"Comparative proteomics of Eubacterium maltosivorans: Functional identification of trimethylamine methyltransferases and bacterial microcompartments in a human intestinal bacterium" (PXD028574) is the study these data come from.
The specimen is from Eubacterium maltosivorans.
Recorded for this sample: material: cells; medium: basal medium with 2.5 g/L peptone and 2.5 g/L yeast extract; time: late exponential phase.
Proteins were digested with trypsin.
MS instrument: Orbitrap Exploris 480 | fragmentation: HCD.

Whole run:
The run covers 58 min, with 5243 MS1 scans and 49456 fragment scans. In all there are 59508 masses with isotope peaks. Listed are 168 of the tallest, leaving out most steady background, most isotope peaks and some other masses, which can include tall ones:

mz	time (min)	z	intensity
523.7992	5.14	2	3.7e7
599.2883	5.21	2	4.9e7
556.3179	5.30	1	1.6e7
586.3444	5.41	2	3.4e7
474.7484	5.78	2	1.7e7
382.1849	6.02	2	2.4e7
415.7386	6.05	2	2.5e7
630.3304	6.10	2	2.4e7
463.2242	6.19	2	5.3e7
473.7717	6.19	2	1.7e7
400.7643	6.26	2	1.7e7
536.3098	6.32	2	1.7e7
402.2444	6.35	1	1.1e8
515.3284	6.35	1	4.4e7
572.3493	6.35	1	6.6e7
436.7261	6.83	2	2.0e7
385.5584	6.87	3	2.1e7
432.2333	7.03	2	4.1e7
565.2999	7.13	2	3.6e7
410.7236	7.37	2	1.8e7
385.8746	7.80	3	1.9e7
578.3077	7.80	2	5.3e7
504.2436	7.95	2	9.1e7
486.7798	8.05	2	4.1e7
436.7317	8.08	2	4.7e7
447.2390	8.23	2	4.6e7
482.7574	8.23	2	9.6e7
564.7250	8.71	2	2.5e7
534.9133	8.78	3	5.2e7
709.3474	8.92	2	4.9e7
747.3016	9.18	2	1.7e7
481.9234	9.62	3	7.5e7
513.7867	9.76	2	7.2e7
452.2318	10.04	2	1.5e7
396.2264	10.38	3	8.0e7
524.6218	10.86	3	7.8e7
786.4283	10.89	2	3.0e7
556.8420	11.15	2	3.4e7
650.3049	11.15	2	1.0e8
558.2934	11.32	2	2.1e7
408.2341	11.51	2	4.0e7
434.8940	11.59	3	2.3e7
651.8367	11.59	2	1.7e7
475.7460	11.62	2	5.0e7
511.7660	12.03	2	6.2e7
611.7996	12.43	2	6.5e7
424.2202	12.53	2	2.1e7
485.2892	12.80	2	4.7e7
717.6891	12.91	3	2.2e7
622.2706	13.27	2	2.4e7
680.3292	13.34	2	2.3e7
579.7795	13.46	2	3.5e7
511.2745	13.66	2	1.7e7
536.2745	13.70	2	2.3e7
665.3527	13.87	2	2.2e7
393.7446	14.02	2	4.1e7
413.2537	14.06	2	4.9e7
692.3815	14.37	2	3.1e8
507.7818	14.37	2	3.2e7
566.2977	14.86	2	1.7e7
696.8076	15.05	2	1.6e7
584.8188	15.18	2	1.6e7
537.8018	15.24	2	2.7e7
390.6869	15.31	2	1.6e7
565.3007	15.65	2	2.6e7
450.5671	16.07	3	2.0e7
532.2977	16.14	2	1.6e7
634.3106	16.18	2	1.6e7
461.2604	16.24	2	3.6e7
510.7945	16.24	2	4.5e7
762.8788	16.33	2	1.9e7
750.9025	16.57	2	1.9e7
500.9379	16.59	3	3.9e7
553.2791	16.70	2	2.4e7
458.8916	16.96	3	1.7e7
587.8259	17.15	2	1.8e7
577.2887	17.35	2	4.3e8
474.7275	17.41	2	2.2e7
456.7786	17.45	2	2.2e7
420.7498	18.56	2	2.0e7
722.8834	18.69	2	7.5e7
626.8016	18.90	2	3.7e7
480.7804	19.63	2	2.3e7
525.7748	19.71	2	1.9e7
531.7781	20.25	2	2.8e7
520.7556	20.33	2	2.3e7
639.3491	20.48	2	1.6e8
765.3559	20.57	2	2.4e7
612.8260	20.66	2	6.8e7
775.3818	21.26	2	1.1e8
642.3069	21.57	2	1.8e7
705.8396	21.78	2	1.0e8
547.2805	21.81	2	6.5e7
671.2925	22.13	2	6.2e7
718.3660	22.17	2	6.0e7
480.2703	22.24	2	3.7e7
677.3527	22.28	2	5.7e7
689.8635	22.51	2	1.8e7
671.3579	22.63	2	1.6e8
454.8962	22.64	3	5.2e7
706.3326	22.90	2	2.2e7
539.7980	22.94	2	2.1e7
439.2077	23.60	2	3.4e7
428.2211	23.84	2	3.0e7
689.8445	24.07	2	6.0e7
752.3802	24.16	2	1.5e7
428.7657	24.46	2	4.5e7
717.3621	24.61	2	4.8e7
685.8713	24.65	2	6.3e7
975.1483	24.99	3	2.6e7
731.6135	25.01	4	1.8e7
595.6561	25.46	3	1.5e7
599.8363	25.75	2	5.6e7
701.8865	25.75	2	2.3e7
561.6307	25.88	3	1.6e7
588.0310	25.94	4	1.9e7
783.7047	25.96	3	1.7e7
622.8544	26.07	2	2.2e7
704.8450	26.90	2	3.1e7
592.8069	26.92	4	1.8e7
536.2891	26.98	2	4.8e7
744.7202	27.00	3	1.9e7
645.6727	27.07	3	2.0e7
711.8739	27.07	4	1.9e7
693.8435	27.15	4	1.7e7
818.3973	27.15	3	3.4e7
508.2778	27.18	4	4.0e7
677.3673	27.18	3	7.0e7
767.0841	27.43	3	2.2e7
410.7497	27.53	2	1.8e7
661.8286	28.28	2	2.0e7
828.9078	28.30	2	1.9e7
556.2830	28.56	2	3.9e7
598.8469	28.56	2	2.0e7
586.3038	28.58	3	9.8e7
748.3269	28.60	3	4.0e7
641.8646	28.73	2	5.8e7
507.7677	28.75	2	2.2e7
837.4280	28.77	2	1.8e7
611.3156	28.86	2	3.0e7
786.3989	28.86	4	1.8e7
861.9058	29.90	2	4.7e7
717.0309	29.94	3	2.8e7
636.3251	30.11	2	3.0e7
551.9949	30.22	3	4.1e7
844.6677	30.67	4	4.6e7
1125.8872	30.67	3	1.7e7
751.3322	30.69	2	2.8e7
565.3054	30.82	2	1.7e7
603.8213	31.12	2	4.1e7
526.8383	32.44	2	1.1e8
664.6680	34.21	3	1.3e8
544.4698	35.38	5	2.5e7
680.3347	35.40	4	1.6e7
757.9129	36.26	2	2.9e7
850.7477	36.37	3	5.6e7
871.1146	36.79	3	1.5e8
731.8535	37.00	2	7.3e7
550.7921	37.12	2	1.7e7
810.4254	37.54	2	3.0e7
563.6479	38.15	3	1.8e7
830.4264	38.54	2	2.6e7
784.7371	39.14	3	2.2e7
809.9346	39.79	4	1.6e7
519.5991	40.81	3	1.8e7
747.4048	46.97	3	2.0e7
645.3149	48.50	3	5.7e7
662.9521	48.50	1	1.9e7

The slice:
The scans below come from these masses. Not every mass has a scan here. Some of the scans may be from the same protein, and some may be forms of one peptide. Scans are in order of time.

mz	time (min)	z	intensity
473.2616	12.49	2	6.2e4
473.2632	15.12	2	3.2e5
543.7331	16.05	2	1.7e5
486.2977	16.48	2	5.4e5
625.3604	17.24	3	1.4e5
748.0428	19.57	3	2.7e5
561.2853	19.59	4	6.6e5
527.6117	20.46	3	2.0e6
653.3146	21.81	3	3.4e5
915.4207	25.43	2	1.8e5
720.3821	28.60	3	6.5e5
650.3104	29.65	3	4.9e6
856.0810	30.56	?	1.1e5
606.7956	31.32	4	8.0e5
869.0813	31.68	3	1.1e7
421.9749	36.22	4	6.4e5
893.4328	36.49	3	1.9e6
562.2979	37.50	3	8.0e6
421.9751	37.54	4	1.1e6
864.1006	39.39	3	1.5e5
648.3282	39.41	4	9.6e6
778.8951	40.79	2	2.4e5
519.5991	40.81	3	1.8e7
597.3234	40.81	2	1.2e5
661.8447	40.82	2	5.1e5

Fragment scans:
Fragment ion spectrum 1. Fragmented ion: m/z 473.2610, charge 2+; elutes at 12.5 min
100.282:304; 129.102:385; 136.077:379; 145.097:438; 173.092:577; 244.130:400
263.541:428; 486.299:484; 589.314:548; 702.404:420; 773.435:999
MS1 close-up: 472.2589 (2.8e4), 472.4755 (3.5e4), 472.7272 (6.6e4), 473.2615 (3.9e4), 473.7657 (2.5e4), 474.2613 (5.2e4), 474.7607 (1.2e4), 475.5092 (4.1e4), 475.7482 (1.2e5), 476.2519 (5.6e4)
Identified fragments: 486.299 y(4), 589.314 y(5), 702.404 y(6), 773.435 y(7), 173.092 b(2), 244.130 b(3), 145.097 a(2)
Possible peptides:
1. TAAICPITR, 99%

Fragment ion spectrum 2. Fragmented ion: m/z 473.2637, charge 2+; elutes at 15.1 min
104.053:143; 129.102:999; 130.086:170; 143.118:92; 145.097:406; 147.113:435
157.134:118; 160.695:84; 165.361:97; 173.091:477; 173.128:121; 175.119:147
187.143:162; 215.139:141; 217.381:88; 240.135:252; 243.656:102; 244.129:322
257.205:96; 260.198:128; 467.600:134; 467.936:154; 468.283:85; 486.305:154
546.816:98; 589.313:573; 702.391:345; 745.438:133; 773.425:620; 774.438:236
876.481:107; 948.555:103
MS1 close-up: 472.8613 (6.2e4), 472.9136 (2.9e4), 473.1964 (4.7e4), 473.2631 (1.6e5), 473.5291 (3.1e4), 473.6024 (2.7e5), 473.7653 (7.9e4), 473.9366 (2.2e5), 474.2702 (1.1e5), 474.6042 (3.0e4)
Same precursor as scan 1, but 3 min later. The peaks in common include that scan's b(2), b(3), y(4), y(5), y(6) and y(7).
Identified fragments: 175.119 y(1), 486.305 y(4), 243.656 y(4)++, 589.313 y(5), 702.391 y(6), 773.425 y(7), 173.091 b(2), 244.129 b(3), 145.097 a(2), 187.143 int(IT-CO), 215.139 int(IT)
Possible peptides:
1. TAAICPITR, 99%

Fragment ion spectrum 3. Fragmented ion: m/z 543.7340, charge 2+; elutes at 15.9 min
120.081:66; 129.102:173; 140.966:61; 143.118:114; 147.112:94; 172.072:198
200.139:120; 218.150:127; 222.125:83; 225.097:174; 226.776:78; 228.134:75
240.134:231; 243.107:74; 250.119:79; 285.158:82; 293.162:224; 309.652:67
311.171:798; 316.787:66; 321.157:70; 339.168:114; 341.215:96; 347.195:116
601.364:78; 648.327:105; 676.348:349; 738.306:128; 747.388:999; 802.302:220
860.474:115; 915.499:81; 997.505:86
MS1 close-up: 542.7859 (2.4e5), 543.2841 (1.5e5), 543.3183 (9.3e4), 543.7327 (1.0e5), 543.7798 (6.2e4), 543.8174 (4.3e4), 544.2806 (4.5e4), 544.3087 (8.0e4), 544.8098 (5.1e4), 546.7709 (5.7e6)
Identified fragments: 147.112 y(1), 250.119 y(2), 802.302 y(6), 172.072 b(2), 285.158 b(3), 129.102 y(1)-H2O, 738.306 y(6)-CH4SO, 120.081 immonium F
Possible peptides:
1. NGIFEEM[+15.9949]CK, 90%

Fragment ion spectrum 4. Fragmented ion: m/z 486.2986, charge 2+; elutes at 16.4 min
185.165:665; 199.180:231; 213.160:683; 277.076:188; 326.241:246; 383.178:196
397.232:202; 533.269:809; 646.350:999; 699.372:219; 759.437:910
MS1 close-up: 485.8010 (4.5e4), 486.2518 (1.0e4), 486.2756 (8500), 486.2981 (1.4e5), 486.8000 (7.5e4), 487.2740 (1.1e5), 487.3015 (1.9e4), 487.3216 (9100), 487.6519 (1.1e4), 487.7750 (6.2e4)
Identified fragments: 533.269 y(5), 646.350 y(6), 759.437 y(7), 213.160 b(2), 326.241 b(3), 185.165 a(2)
Possible peptides:
1. VLIISSSPR, 90%

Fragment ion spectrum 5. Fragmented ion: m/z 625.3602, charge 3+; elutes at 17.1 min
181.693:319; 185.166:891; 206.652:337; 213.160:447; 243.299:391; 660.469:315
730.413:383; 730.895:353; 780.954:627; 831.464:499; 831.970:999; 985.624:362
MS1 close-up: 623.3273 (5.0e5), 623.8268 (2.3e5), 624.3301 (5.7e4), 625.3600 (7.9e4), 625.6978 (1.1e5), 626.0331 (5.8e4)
Identified fragments: 985.624 y(8), 730.413 y(12)++, 780.954 y(13)++, 831.464 y(14)++, 213.160 b(2), 185.166 a(2)
Possible peptides:
1. VLTTSC[+71.0371]NVLLNKKELK, 35%

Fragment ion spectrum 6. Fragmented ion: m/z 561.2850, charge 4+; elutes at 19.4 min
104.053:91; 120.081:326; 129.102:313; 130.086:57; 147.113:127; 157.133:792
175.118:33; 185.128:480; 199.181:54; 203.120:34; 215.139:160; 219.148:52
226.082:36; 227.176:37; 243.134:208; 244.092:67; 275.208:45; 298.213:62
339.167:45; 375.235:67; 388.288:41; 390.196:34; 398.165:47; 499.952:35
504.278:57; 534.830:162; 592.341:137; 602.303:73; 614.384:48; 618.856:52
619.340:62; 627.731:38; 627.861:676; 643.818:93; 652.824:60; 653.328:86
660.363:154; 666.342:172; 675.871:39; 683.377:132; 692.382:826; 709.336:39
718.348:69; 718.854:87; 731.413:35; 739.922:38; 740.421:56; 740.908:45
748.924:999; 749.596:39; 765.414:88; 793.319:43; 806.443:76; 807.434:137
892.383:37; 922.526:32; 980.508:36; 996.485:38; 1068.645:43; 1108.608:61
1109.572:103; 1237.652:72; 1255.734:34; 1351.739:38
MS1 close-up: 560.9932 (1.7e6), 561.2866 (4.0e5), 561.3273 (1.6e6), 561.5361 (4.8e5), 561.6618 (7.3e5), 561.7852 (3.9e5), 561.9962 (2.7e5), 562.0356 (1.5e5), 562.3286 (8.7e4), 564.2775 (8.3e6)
Identified fragments: 175.118 y(1), 375.235 y(3), 504.278 y(4), 660.363 y(6), 807.434 y(7), 718.854 y(13)++, 653.328 y(17)+++, 806.443 b(7), 602.303 b(11)++, 652.824 b(12)++, 718.348 b(13)++, 643.818 b(12)-H2O++, 709.336 b(13)-H2O++, 129.102 a(2), 398.165 int(PAND), 104.053 immonium M, 120.081 immonium F
Possible peptides:
1. GVKKETYPANDTMFVGETVR, 90%

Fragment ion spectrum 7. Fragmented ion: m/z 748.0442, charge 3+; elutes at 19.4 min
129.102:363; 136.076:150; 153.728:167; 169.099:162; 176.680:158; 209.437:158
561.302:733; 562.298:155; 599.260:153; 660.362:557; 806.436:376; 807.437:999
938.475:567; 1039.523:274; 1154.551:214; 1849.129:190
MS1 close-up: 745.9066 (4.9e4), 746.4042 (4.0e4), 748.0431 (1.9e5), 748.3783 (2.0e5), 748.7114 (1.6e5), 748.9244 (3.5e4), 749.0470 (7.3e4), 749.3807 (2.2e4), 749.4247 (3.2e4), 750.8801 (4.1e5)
The same neutral mass as scan 6, at another charge and at about the same time. Shared peaks include that scan's b(7), y(6) and y(7).
Identified fragments: 561.302 y(5), 660.362 y(6), 807.437 y(7), 938.475 y(8), 1039.523 y(9), 1154.551 y(10), 806.436 b(7), 129.102 a(2), 169.099 int(PA), 136.076 immonium Y
Possible peptides:
1. GVKKETYPANDTMFVGETVR, 90%

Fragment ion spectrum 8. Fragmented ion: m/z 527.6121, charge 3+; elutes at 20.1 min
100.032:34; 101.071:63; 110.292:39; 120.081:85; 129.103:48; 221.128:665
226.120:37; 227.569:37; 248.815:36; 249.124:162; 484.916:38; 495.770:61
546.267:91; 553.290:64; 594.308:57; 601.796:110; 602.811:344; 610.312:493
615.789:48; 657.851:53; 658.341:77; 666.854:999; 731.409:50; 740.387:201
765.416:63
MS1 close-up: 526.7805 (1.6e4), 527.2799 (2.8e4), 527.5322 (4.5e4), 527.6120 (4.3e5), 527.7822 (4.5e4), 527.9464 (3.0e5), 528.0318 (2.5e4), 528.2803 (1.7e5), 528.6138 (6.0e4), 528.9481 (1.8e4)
Identified fragments: 731.409 y(6), 553.290 y(9)++, 610.312 y(10)++, 666.854 y(11)++, 740.387 y(12)++, 249.124 b(2), 129.103 y(1)-H2O, 601.796 y(10)-NH3++, 657.851 y(11)-H2O++, 658.341 y(11)-NH3++, 221.128 a(2), 120.081 immonium F
Possible peptides:
1. TFLNMSRDELARK, 75%
2. TFLNMSREDLARK, 10%
The evidence is split between these peptides.

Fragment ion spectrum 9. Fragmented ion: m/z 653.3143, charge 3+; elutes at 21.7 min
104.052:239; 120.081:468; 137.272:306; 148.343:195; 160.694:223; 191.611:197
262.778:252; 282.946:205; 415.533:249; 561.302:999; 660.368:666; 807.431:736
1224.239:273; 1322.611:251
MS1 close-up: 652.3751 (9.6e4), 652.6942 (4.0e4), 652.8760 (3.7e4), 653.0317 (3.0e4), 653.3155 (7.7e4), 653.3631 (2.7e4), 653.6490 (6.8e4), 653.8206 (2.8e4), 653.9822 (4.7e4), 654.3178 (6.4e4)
Relative to scan 7, this peptide measures about 284.19 Da lighter. The peaks in common include scan 7's y(5), y(6) and y(7).
Identified fragments: 561.302 y(5), 660.368 y(6), 807.431 y(7), 1322.611 y(12)-NH3, 104.052 immonium M, 120.081 immonium F
Possible peptides:
1. KETYPANDTMFVGETVR, 60%

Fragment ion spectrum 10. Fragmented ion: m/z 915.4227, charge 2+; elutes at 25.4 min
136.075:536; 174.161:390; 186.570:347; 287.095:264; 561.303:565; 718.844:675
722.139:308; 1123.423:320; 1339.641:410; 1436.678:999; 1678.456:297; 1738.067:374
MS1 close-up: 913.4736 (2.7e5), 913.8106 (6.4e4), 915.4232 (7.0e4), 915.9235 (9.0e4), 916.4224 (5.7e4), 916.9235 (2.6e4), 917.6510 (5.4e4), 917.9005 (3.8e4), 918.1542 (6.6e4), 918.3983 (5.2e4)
Identified fragments: 561.303 y(5), 1339.641 y(12), 1436.678 y(13), 718.844 y(13)++, 136.075 immonium Y
Possible peptides:
1. ETYPANDTMFVGETVR, 60%

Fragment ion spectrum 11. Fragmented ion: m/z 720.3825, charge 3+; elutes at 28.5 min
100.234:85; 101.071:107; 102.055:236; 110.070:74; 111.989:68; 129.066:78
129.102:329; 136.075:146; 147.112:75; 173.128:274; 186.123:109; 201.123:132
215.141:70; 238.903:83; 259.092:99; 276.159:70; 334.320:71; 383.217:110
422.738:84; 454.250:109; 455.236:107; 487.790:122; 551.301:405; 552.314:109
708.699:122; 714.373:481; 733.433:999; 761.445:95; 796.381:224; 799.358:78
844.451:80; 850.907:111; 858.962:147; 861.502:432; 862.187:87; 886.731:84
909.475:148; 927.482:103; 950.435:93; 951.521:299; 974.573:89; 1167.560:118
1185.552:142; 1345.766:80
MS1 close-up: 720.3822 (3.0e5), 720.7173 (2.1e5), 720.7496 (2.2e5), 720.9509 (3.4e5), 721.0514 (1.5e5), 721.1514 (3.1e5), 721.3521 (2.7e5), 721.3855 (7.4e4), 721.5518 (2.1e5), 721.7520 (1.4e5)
Identified fragments: 147.112 y(1), 733.433 y(6), 861.502 y(7), 974.573 y(8), 487.790 y(8)++, 552.314 y(9)++, 1345.766 y(11), 858.962 y(14)++, 951.521 y(16)++, 927.482 b(8), 1185.552 b(10), 129.102 y(1)-H2O, 844.451 y(7)-NH3, 422.738 y(7)-NH3++, 796.381 b(7)-H2O, 909.475 b(8)-H2O, 455.236 b(8)-H2O++, 1167.560 b(10)-H2O, 102.055 a(1), 714.373 precursor-H2O+++, 186.123 int(GK), 259.092 int(EE), 101.071 immonium Q, 136.075 immonium Y
Possible peptides:
1. EQGKEELLEEIQPLRGYK, 99%

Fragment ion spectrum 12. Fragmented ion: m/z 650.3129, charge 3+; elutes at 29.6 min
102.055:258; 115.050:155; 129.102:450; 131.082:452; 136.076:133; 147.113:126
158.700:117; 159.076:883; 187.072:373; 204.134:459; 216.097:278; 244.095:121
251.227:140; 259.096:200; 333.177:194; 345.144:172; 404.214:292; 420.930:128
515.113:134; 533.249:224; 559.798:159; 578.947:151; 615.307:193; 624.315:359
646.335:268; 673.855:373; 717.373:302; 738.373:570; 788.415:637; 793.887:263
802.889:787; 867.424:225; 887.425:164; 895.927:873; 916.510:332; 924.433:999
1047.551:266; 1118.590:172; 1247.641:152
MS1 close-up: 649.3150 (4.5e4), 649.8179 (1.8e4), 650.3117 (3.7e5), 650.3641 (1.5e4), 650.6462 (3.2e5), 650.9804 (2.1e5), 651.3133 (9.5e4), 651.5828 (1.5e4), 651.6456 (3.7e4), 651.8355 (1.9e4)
Identified fragments: 147.113 y(1), 204.134 y(2), 333.177 y(3), 404.214 y(4), 533.249 y(5), 646.335 y(6), 717.373 y(7), 788.415 y(8), 916.510 y(9), 1047.551 y(10), 1118.590 y(11), 559.798 y(11)++, 1247.641 y(12), 624.315 y(12)++, 673.855 y(13)++, 738.373 y(14)++, 802.889 y(15)++, 867.424 y(16)++, 895.927 y(17)++, 924.433 y(18)++, 159.076 b(2), 216.097 b(3), 345.144 b(4), 129.102 y(1)-H2O, 615.307 y(12)-H2O++, 793.887 y(15)-H2O++, 887.425 y(17)-NH3++, 131.082 a(2), 115.050 int(GG), 187.072 int(GE), 102.055 immonium E
Possible peptides:
1. TGGEEEVEAMKAALEAEGK, 99%

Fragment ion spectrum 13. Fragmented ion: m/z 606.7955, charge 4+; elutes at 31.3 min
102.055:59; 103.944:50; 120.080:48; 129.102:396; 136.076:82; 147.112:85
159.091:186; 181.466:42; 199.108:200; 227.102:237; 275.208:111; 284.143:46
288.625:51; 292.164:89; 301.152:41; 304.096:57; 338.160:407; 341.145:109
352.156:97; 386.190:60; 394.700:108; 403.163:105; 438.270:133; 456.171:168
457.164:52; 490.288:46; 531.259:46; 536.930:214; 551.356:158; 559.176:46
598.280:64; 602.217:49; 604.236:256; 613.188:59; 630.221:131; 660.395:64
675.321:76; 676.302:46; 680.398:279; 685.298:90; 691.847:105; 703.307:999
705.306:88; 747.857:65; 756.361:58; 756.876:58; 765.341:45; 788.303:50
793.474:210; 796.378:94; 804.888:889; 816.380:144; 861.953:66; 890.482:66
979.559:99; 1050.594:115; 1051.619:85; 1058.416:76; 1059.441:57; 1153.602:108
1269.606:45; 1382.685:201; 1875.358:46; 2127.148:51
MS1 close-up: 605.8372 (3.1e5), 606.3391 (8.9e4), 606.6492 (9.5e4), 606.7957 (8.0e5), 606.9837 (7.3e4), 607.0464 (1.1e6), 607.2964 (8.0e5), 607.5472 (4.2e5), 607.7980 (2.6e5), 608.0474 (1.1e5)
Identified fragments: 147.112 y(1), 275.208 y(2), 438.270 y(3), 551.356 y(4), 680.398 y(5), 793.474 y(6), 979.559 y(7), 490.288 y(7)++, 1050.594 y(8), 1153.602 y(9), 1382.685 y(11), 691.847 y(11)++, 756.361 y(12)++, 804.888 y(13)++, 536.930 y(13)+++, 301.152 b(3), 604.236 b(5), 703.307 b(6), 352.156 b(6)++, 816.380 b(7), 129.102 y(1)-H2O, 747.857 y(12)-NH3++, 796.378 y(13)-NH3++, 685.298 b(6)-H2O, 199.108 int(PE-CO), 227.102 int(PE), 292.164 int(YK), 304.096 int(C[+71.0371]E), 341.145 int(PEN), 403.163 int(C[+71.0371]EV), 456.171 int(PEND), 531.259 int(KC[+71.0371]EV), 630.221 int(PENDCA), 102.055 immonium E, 136.076 immonium Y, 159.091 immonium W
Possible peptides:
1. DGKC[+71.0371]EVIPENDCAWIEIYKK, 70%

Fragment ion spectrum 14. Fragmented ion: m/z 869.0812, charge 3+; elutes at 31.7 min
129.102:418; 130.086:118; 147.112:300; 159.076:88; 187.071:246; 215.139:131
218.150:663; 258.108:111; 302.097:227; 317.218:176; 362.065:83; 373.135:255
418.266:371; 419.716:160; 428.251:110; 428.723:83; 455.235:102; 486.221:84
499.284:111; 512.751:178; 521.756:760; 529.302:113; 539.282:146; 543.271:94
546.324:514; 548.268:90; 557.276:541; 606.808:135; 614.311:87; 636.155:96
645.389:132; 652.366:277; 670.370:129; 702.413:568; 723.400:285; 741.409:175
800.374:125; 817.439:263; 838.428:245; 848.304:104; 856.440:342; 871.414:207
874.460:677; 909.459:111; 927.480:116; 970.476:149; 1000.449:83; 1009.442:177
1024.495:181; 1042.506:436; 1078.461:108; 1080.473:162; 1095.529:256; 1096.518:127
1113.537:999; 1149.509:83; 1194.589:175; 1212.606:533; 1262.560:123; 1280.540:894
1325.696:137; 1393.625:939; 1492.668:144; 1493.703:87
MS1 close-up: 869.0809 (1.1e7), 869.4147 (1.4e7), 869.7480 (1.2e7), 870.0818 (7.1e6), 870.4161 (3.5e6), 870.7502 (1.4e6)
Identified fragments: -
Possible peptides: none found

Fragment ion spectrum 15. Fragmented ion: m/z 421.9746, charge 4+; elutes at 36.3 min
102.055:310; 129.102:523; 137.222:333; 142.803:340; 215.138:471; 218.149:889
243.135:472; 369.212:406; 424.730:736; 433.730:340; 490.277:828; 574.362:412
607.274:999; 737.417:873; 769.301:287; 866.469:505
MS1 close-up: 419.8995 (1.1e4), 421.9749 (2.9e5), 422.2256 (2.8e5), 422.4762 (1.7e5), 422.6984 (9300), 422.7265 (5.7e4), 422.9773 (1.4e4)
Identified fragments: 218.149 y(2), 574.362 y(5), 737.417 y(6), 369.212 y(6)++, 866.469 y(7), 433.730 y(7)++, 490.277 y(8)++, 607.274 b(5), 129.102 y(1)-H2O, 424.730 y(7)-H2O++, 215.138 int(LE-CO), 243.135 int(LE), 102.055 immonium E
Possible peptides:
1. KSFEDVLEYLKDAK, 90%

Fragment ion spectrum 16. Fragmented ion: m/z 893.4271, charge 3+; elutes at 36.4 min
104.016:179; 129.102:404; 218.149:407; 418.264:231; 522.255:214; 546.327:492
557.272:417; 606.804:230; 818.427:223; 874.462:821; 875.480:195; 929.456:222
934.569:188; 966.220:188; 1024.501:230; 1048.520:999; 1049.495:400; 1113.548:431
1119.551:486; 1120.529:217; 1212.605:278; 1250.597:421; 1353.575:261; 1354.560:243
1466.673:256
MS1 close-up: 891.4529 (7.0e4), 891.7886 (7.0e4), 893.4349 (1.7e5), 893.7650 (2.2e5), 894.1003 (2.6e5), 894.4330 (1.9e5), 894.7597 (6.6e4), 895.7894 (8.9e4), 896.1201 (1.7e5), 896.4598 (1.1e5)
Identified fragments: 218.149 y(2), 418.264 y(4), 546.327 y(5), 874.462 y(9), 1048.520 y(10), 1119.551 y(11), 1250.597 y(12), 1353.575 y(13), 1466.673 y(14), 1113.548 b(11), 557.272 b(11)++, 1212.605 b(12), 606.804 b(12)++, 129.102 y(1)-H2O, 1024.501 b(10)-H2O
Possible peptides:
1. EIKGELADADAVLCMAC[+71.0371]GDGVQTVAK, 40%

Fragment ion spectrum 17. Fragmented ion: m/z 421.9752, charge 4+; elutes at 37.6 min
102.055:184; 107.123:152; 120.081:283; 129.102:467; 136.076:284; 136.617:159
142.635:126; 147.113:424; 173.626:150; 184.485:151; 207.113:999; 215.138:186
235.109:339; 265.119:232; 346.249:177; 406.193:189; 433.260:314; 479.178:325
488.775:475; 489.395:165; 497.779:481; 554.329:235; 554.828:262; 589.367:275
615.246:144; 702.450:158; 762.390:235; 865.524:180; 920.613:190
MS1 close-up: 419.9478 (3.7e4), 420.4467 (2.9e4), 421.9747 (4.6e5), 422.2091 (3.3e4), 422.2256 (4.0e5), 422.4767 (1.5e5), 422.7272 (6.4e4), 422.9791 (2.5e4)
Identified fragments: 147.113 y(1), 346.249 y(3), 173.626 y(3)++, 589.367 y(5), 702.450 y(6), 865.524 y(7), 433.260 y(7)++, 497.779 y(8)++, 554.329 y(9)++, 235.109 b(2), 479.178 b(4), 129.102 y(1)-H2O, 488.775 y(8)-H2O++, 207.113 a(2), 102.055 immonium E, 120.081 immonium F, 136.076 immonium Y, 554.828 y(9)++ isotope
Possible peptides:
1. SFEDVLEYLKDAKK, 99%

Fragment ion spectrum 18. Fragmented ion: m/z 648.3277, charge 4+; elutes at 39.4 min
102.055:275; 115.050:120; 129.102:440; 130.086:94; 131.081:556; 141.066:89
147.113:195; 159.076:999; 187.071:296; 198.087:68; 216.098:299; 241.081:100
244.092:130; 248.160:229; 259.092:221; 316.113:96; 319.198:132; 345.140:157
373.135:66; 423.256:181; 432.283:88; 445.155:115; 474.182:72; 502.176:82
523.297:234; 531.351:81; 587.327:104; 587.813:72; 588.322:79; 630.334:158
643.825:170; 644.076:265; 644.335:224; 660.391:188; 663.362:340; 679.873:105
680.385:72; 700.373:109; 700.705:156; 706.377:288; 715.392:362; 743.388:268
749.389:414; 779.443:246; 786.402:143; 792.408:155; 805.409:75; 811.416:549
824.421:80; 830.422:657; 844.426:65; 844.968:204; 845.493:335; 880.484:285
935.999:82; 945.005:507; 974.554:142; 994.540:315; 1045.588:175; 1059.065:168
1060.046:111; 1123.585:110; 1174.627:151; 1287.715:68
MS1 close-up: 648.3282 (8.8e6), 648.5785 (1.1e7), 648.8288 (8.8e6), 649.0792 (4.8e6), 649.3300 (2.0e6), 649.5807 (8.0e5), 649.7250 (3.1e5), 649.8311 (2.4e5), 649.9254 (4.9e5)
Relative to scan 12, this peptide measures about 641.36 Da heavier. Recurring here: that scan's b(2), b(3), b(4) and y(1). Moved by the same mass, divided by the ion's charge: that scan's y(3) to 974.554 (y(9) here), y(4) to 1045.588 (y(10) here), y(5) to 1174.627 (y(11) here), y(6) to 1287.715 (y(12) here), y(11)++ to 880.484 (y(17)++ here).
Identified fragments: 147.113 y(1), 248.160 y(2), 319.198 y(3), 432.283 y(4), 531.351 y(5), 660.391 y(6), 423.256 y(8)++, 974.554 y(9), 1045.588 y(10), 523.297 y(10)++, 1174.627 y(11), 587.813 y(11)++, 1287.715 y(12), 679.873 y(13)++, 715.392 y(14)++, 779.443 y(15)++, 844.968 y(16)++, 880.484 y(17)++, 587.327 y(17)+++, 945.005 y(18)++, 630.334 y(18)+++, 994.540 y(19)++, 663.362 y(19)+++, 1059.065 y(20)++, 706.377 y(20)+++, 1123.585 y(21)++, 749.389 y(21)+++, 792.408 y(22)+++, 811.416 y(23)+++, 830.422 y(24)+++, 159.076 b(2), 216.098 b(3), 345.140 b(4), 474.182 b(5), 129.102 y(1)-H2O, 130.086 y(1)-NH3, 935.999 y(18)-H2O++, 141.066 b(2)-H2O, 198.087 b(3)-H2O, 131.081 a(2), 643.825 precursor-H2O++++, 644.076 precursor-NH3++++, 115.050 int(GG), 187.071 int(GE), 241.081 int(EE-H2O), 244.092 int(GGE), 259.092 int(EE), 316.113 int(GEE), 373.135 int(GGEE), 445.155 int(GEEE), 102.055 immonium E
Possible peptides:
1. TGGEEEVEAMKAALEAEGKEVLATK, 99%

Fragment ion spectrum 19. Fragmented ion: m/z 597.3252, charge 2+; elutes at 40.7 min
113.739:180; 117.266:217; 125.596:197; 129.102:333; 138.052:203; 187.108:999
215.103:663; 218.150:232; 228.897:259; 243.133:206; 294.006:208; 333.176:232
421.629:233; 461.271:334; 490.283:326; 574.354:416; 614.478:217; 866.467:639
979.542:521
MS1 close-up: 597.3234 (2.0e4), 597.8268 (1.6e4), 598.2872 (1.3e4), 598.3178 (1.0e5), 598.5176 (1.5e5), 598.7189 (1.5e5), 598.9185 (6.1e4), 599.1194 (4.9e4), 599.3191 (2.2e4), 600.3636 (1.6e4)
Against scan 15, this peptide measures about 491.23 Da lighter. Recurring here: scan 15's y(2), y(5), y(7) and y(8)++.
Identified fragments: 218.150 y(2), 333.176 y(3), 461.271 y(4), 574.354 y(5), 866.467 y(7), 979.542 y(8), 490.283 y(8)++, 215.103 b(2), 129.102 y(1)-H2O, 187.108 a(2), 243.133 int(LE)
Possible peptides:
1. DVLEYLKDAK, 99%

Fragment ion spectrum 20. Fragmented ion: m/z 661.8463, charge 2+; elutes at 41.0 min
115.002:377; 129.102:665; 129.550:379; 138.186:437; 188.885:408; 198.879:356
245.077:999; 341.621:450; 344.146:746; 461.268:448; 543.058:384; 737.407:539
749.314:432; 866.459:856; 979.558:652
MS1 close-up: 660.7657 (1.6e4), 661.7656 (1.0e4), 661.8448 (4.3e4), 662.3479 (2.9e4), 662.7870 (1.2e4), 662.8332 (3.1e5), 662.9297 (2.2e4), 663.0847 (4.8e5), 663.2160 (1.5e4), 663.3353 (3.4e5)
Against scan 19, the neutral mass is about 129.04 Da heavier. The two peak together, so the shorter may have broken off the longer in the ion source. The peaks in common include that scan's y(4), y(7) and y(8). Shifted by that mass: that scan's b(2) to 344.146 (b(3) here).
Identified fragments: 461.268 y(4), 737.407 y(6), 866.459 y(7), 979.558 y(8), 245.077 b(2), 344.146 b(3), 129.102 y(1)-H2O
Possible peptides:
1. EDVLEYLKDAK, 99%

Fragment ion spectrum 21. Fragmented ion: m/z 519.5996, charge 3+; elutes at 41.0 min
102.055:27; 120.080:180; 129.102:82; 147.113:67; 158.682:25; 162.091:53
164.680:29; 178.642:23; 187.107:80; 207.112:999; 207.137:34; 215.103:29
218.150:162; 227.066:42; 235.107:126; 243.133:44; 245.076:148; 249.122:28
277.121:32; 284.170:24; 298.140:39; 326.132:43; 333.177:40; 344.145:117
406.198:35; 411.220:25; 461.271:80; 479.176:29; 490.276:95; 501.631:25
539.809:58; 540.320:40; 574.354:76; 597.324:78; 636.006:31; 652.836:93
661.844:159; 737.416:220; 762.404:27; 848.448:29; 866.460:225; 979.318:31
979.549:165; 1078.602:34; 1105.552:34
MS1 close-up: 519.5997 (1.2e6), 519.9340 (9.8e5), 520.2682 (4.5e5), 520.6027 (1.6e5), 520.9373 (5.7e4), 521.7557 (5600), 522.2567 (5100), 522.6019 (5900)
Relative to scan 15, this peptide measures about 128.09 Da lighter. The peaks in common include that scan's y(2), y(5), y(6), y(7) and y(8)++. Moved by the same mass: scan 15's b(5) to 479.176 (b(4) here).
Identified fragments: 147.113 y(1), 218.150 y(2), 333.177 y(3), 461.271 y(4), 574.354 y(5), 737.416 y(6), 866.460 y(7), 979.549 y(8), 490.276 y(8)++, 1078.602 y(9), 539.809 y(9)++, 597.324 y(10)++, 661.844 y(11)++, 235.107 b(2), 479.176 b(4), 129.102 y(1)-H2O, 848.448 y(7)-H2O, 652.836 y(11)-H2O++, 207.112 a(2), 187.107 int(DV-CO), 215.103 int(DV), 227.066 int(ED-H2O), 243.133 int(LE), 245.076 int(ED), 326.132 int(EDV-H2O), 344.145 int(EDV), 406.198 int(LEY), 102.055 immonium E, 120.080 immonium F
Possible peptides:
1. SFEDVLEYLKDAK, 99%

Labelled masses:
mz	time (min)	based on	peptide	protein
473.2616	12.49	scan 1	TAAICPITR	5,10-methylenetetrahydrofolate reductase (A0A4P9C970)
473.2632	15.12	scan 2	TAAICPITR	5,10-methylenetetrahydrofolate reductase (A0A4P9C970)
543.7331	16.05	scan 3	NGIFEEM[+15.9949]CK	5,10-methylenetetrahydrofolate reductase (A0A4P9C970)
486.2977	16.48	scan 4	VLIISSSPR	Flavodoxin family protein (A0A2A5TG99)
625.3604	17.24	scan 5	VLTTSC[+71.0371]NVLLNKKELK (only a guess)	5,10-methylenetetrahydrofolate reductase (A0A4P9C970), if the peptide is right
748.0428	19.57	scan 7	GVKKETYPANDTMFVGETVR	5,10-methylenetetrahydrofolate reductase (A0A4P9C970)
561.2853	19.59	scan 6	GVKKETYPANDTMFVGETVR	5,10-methylenetetrahydrofolate reductase (A0A4P9C970)
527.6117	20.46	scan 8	TFLNMSRDELARK (uncertain)	XRE family transcriptional regulator (A0A4P9CA74), if the peptide is right
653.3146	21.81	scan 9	KETYPANDTMFVGETVR (uncertain)	5,10-methylenetetrahydrofolate reductase (A0A4P9C970), if the peptide is right
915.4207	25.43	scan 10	ETYPANDTMFVGETVR (uncertain)	5,10-methylenetetrahydrofolate reductase (A0A4P9C970), if the peptide is right
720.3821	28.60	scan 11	EQGKEELLEEIQPLRGYK	5,10-methylenetetrahydrofolate reductase (A0A4P9C970)
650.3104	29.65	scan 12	TGGEEEVEAMKAALEAEGK	5,10-methylenetetrahydrofolate reductase (A0A4P9C970)
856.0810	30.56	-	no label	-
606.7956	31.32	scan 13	DGKC[+71.0371]EVIPENDCAWIEIYKK (uncertain)	5,10-methylenetetrahydrofolate reductase (A0A4P9C970), if the peptide is right
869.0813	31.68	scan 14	no label	-
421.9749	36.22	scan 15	KSFEDVLEYLKDAK	5,10-methylenetetrahydrofolate reductase (A0A4P9C970)
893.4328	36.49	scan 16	EIKGELADADAVLCMAC[+71.0371]GDGVQTVAK (only a guess)	5,10-methylenetetrahydrofolate reductase (A0A4P9C970), if the peptide is right
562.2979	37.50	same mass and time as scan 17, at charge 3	SFEDVLEYLKDAKK	5,10-methylenetetrahydrofolate reductase (A0A4P9C970)
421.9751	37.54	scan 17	SFEDVLEYLKDAKK	5,10-methylenetetrahydrofolate reductase (A0A4P9C970)
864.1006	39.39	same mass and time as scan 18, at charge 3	TGGEEEVEAMKAALEAEGKEVLATK	5,10-methylenetetrahydrofolate reductase (A0A4P9C970)
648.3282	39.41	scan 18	TGGEEEVEAMKAALEAEGKEVLATK	5,10-methylenetetrahydrofolate reductase (A0A4P9C970)
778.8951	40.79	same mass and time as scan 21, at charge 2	SFEDVLEYLKDAK	5,10-methylenetetrahydrofolate reductase (A0A4P9C970)
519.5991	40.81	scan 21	SFEDVLEYLKDAK	5,10-methylenetetrahydrofolate reductase (A0A4P9C970)
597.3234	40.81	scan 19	DVLEYLKDAK	5,10-methylenetetrahydrofolate reductase (A0A4P9C970)
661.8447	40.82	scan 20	EDVLEYLKDAK	5,10-methylenetetrahydrofolate reductase (A0A4P9C970)

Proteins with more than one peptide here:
- Scans 1, 2, 3, 6, 7, 11, 12, 15, 17, 18, 19, 20 and 21: 11 peptides of 5,10-methylenetetrahydrofolate reductase (CPZ25_011930, A0A4P9C970). These scans cover residues 7-21, 36-60, 103-131, 141-149 and 186-203 of its 221 residues. Scans 5, 9, 10, 13 and 16 may belong here too.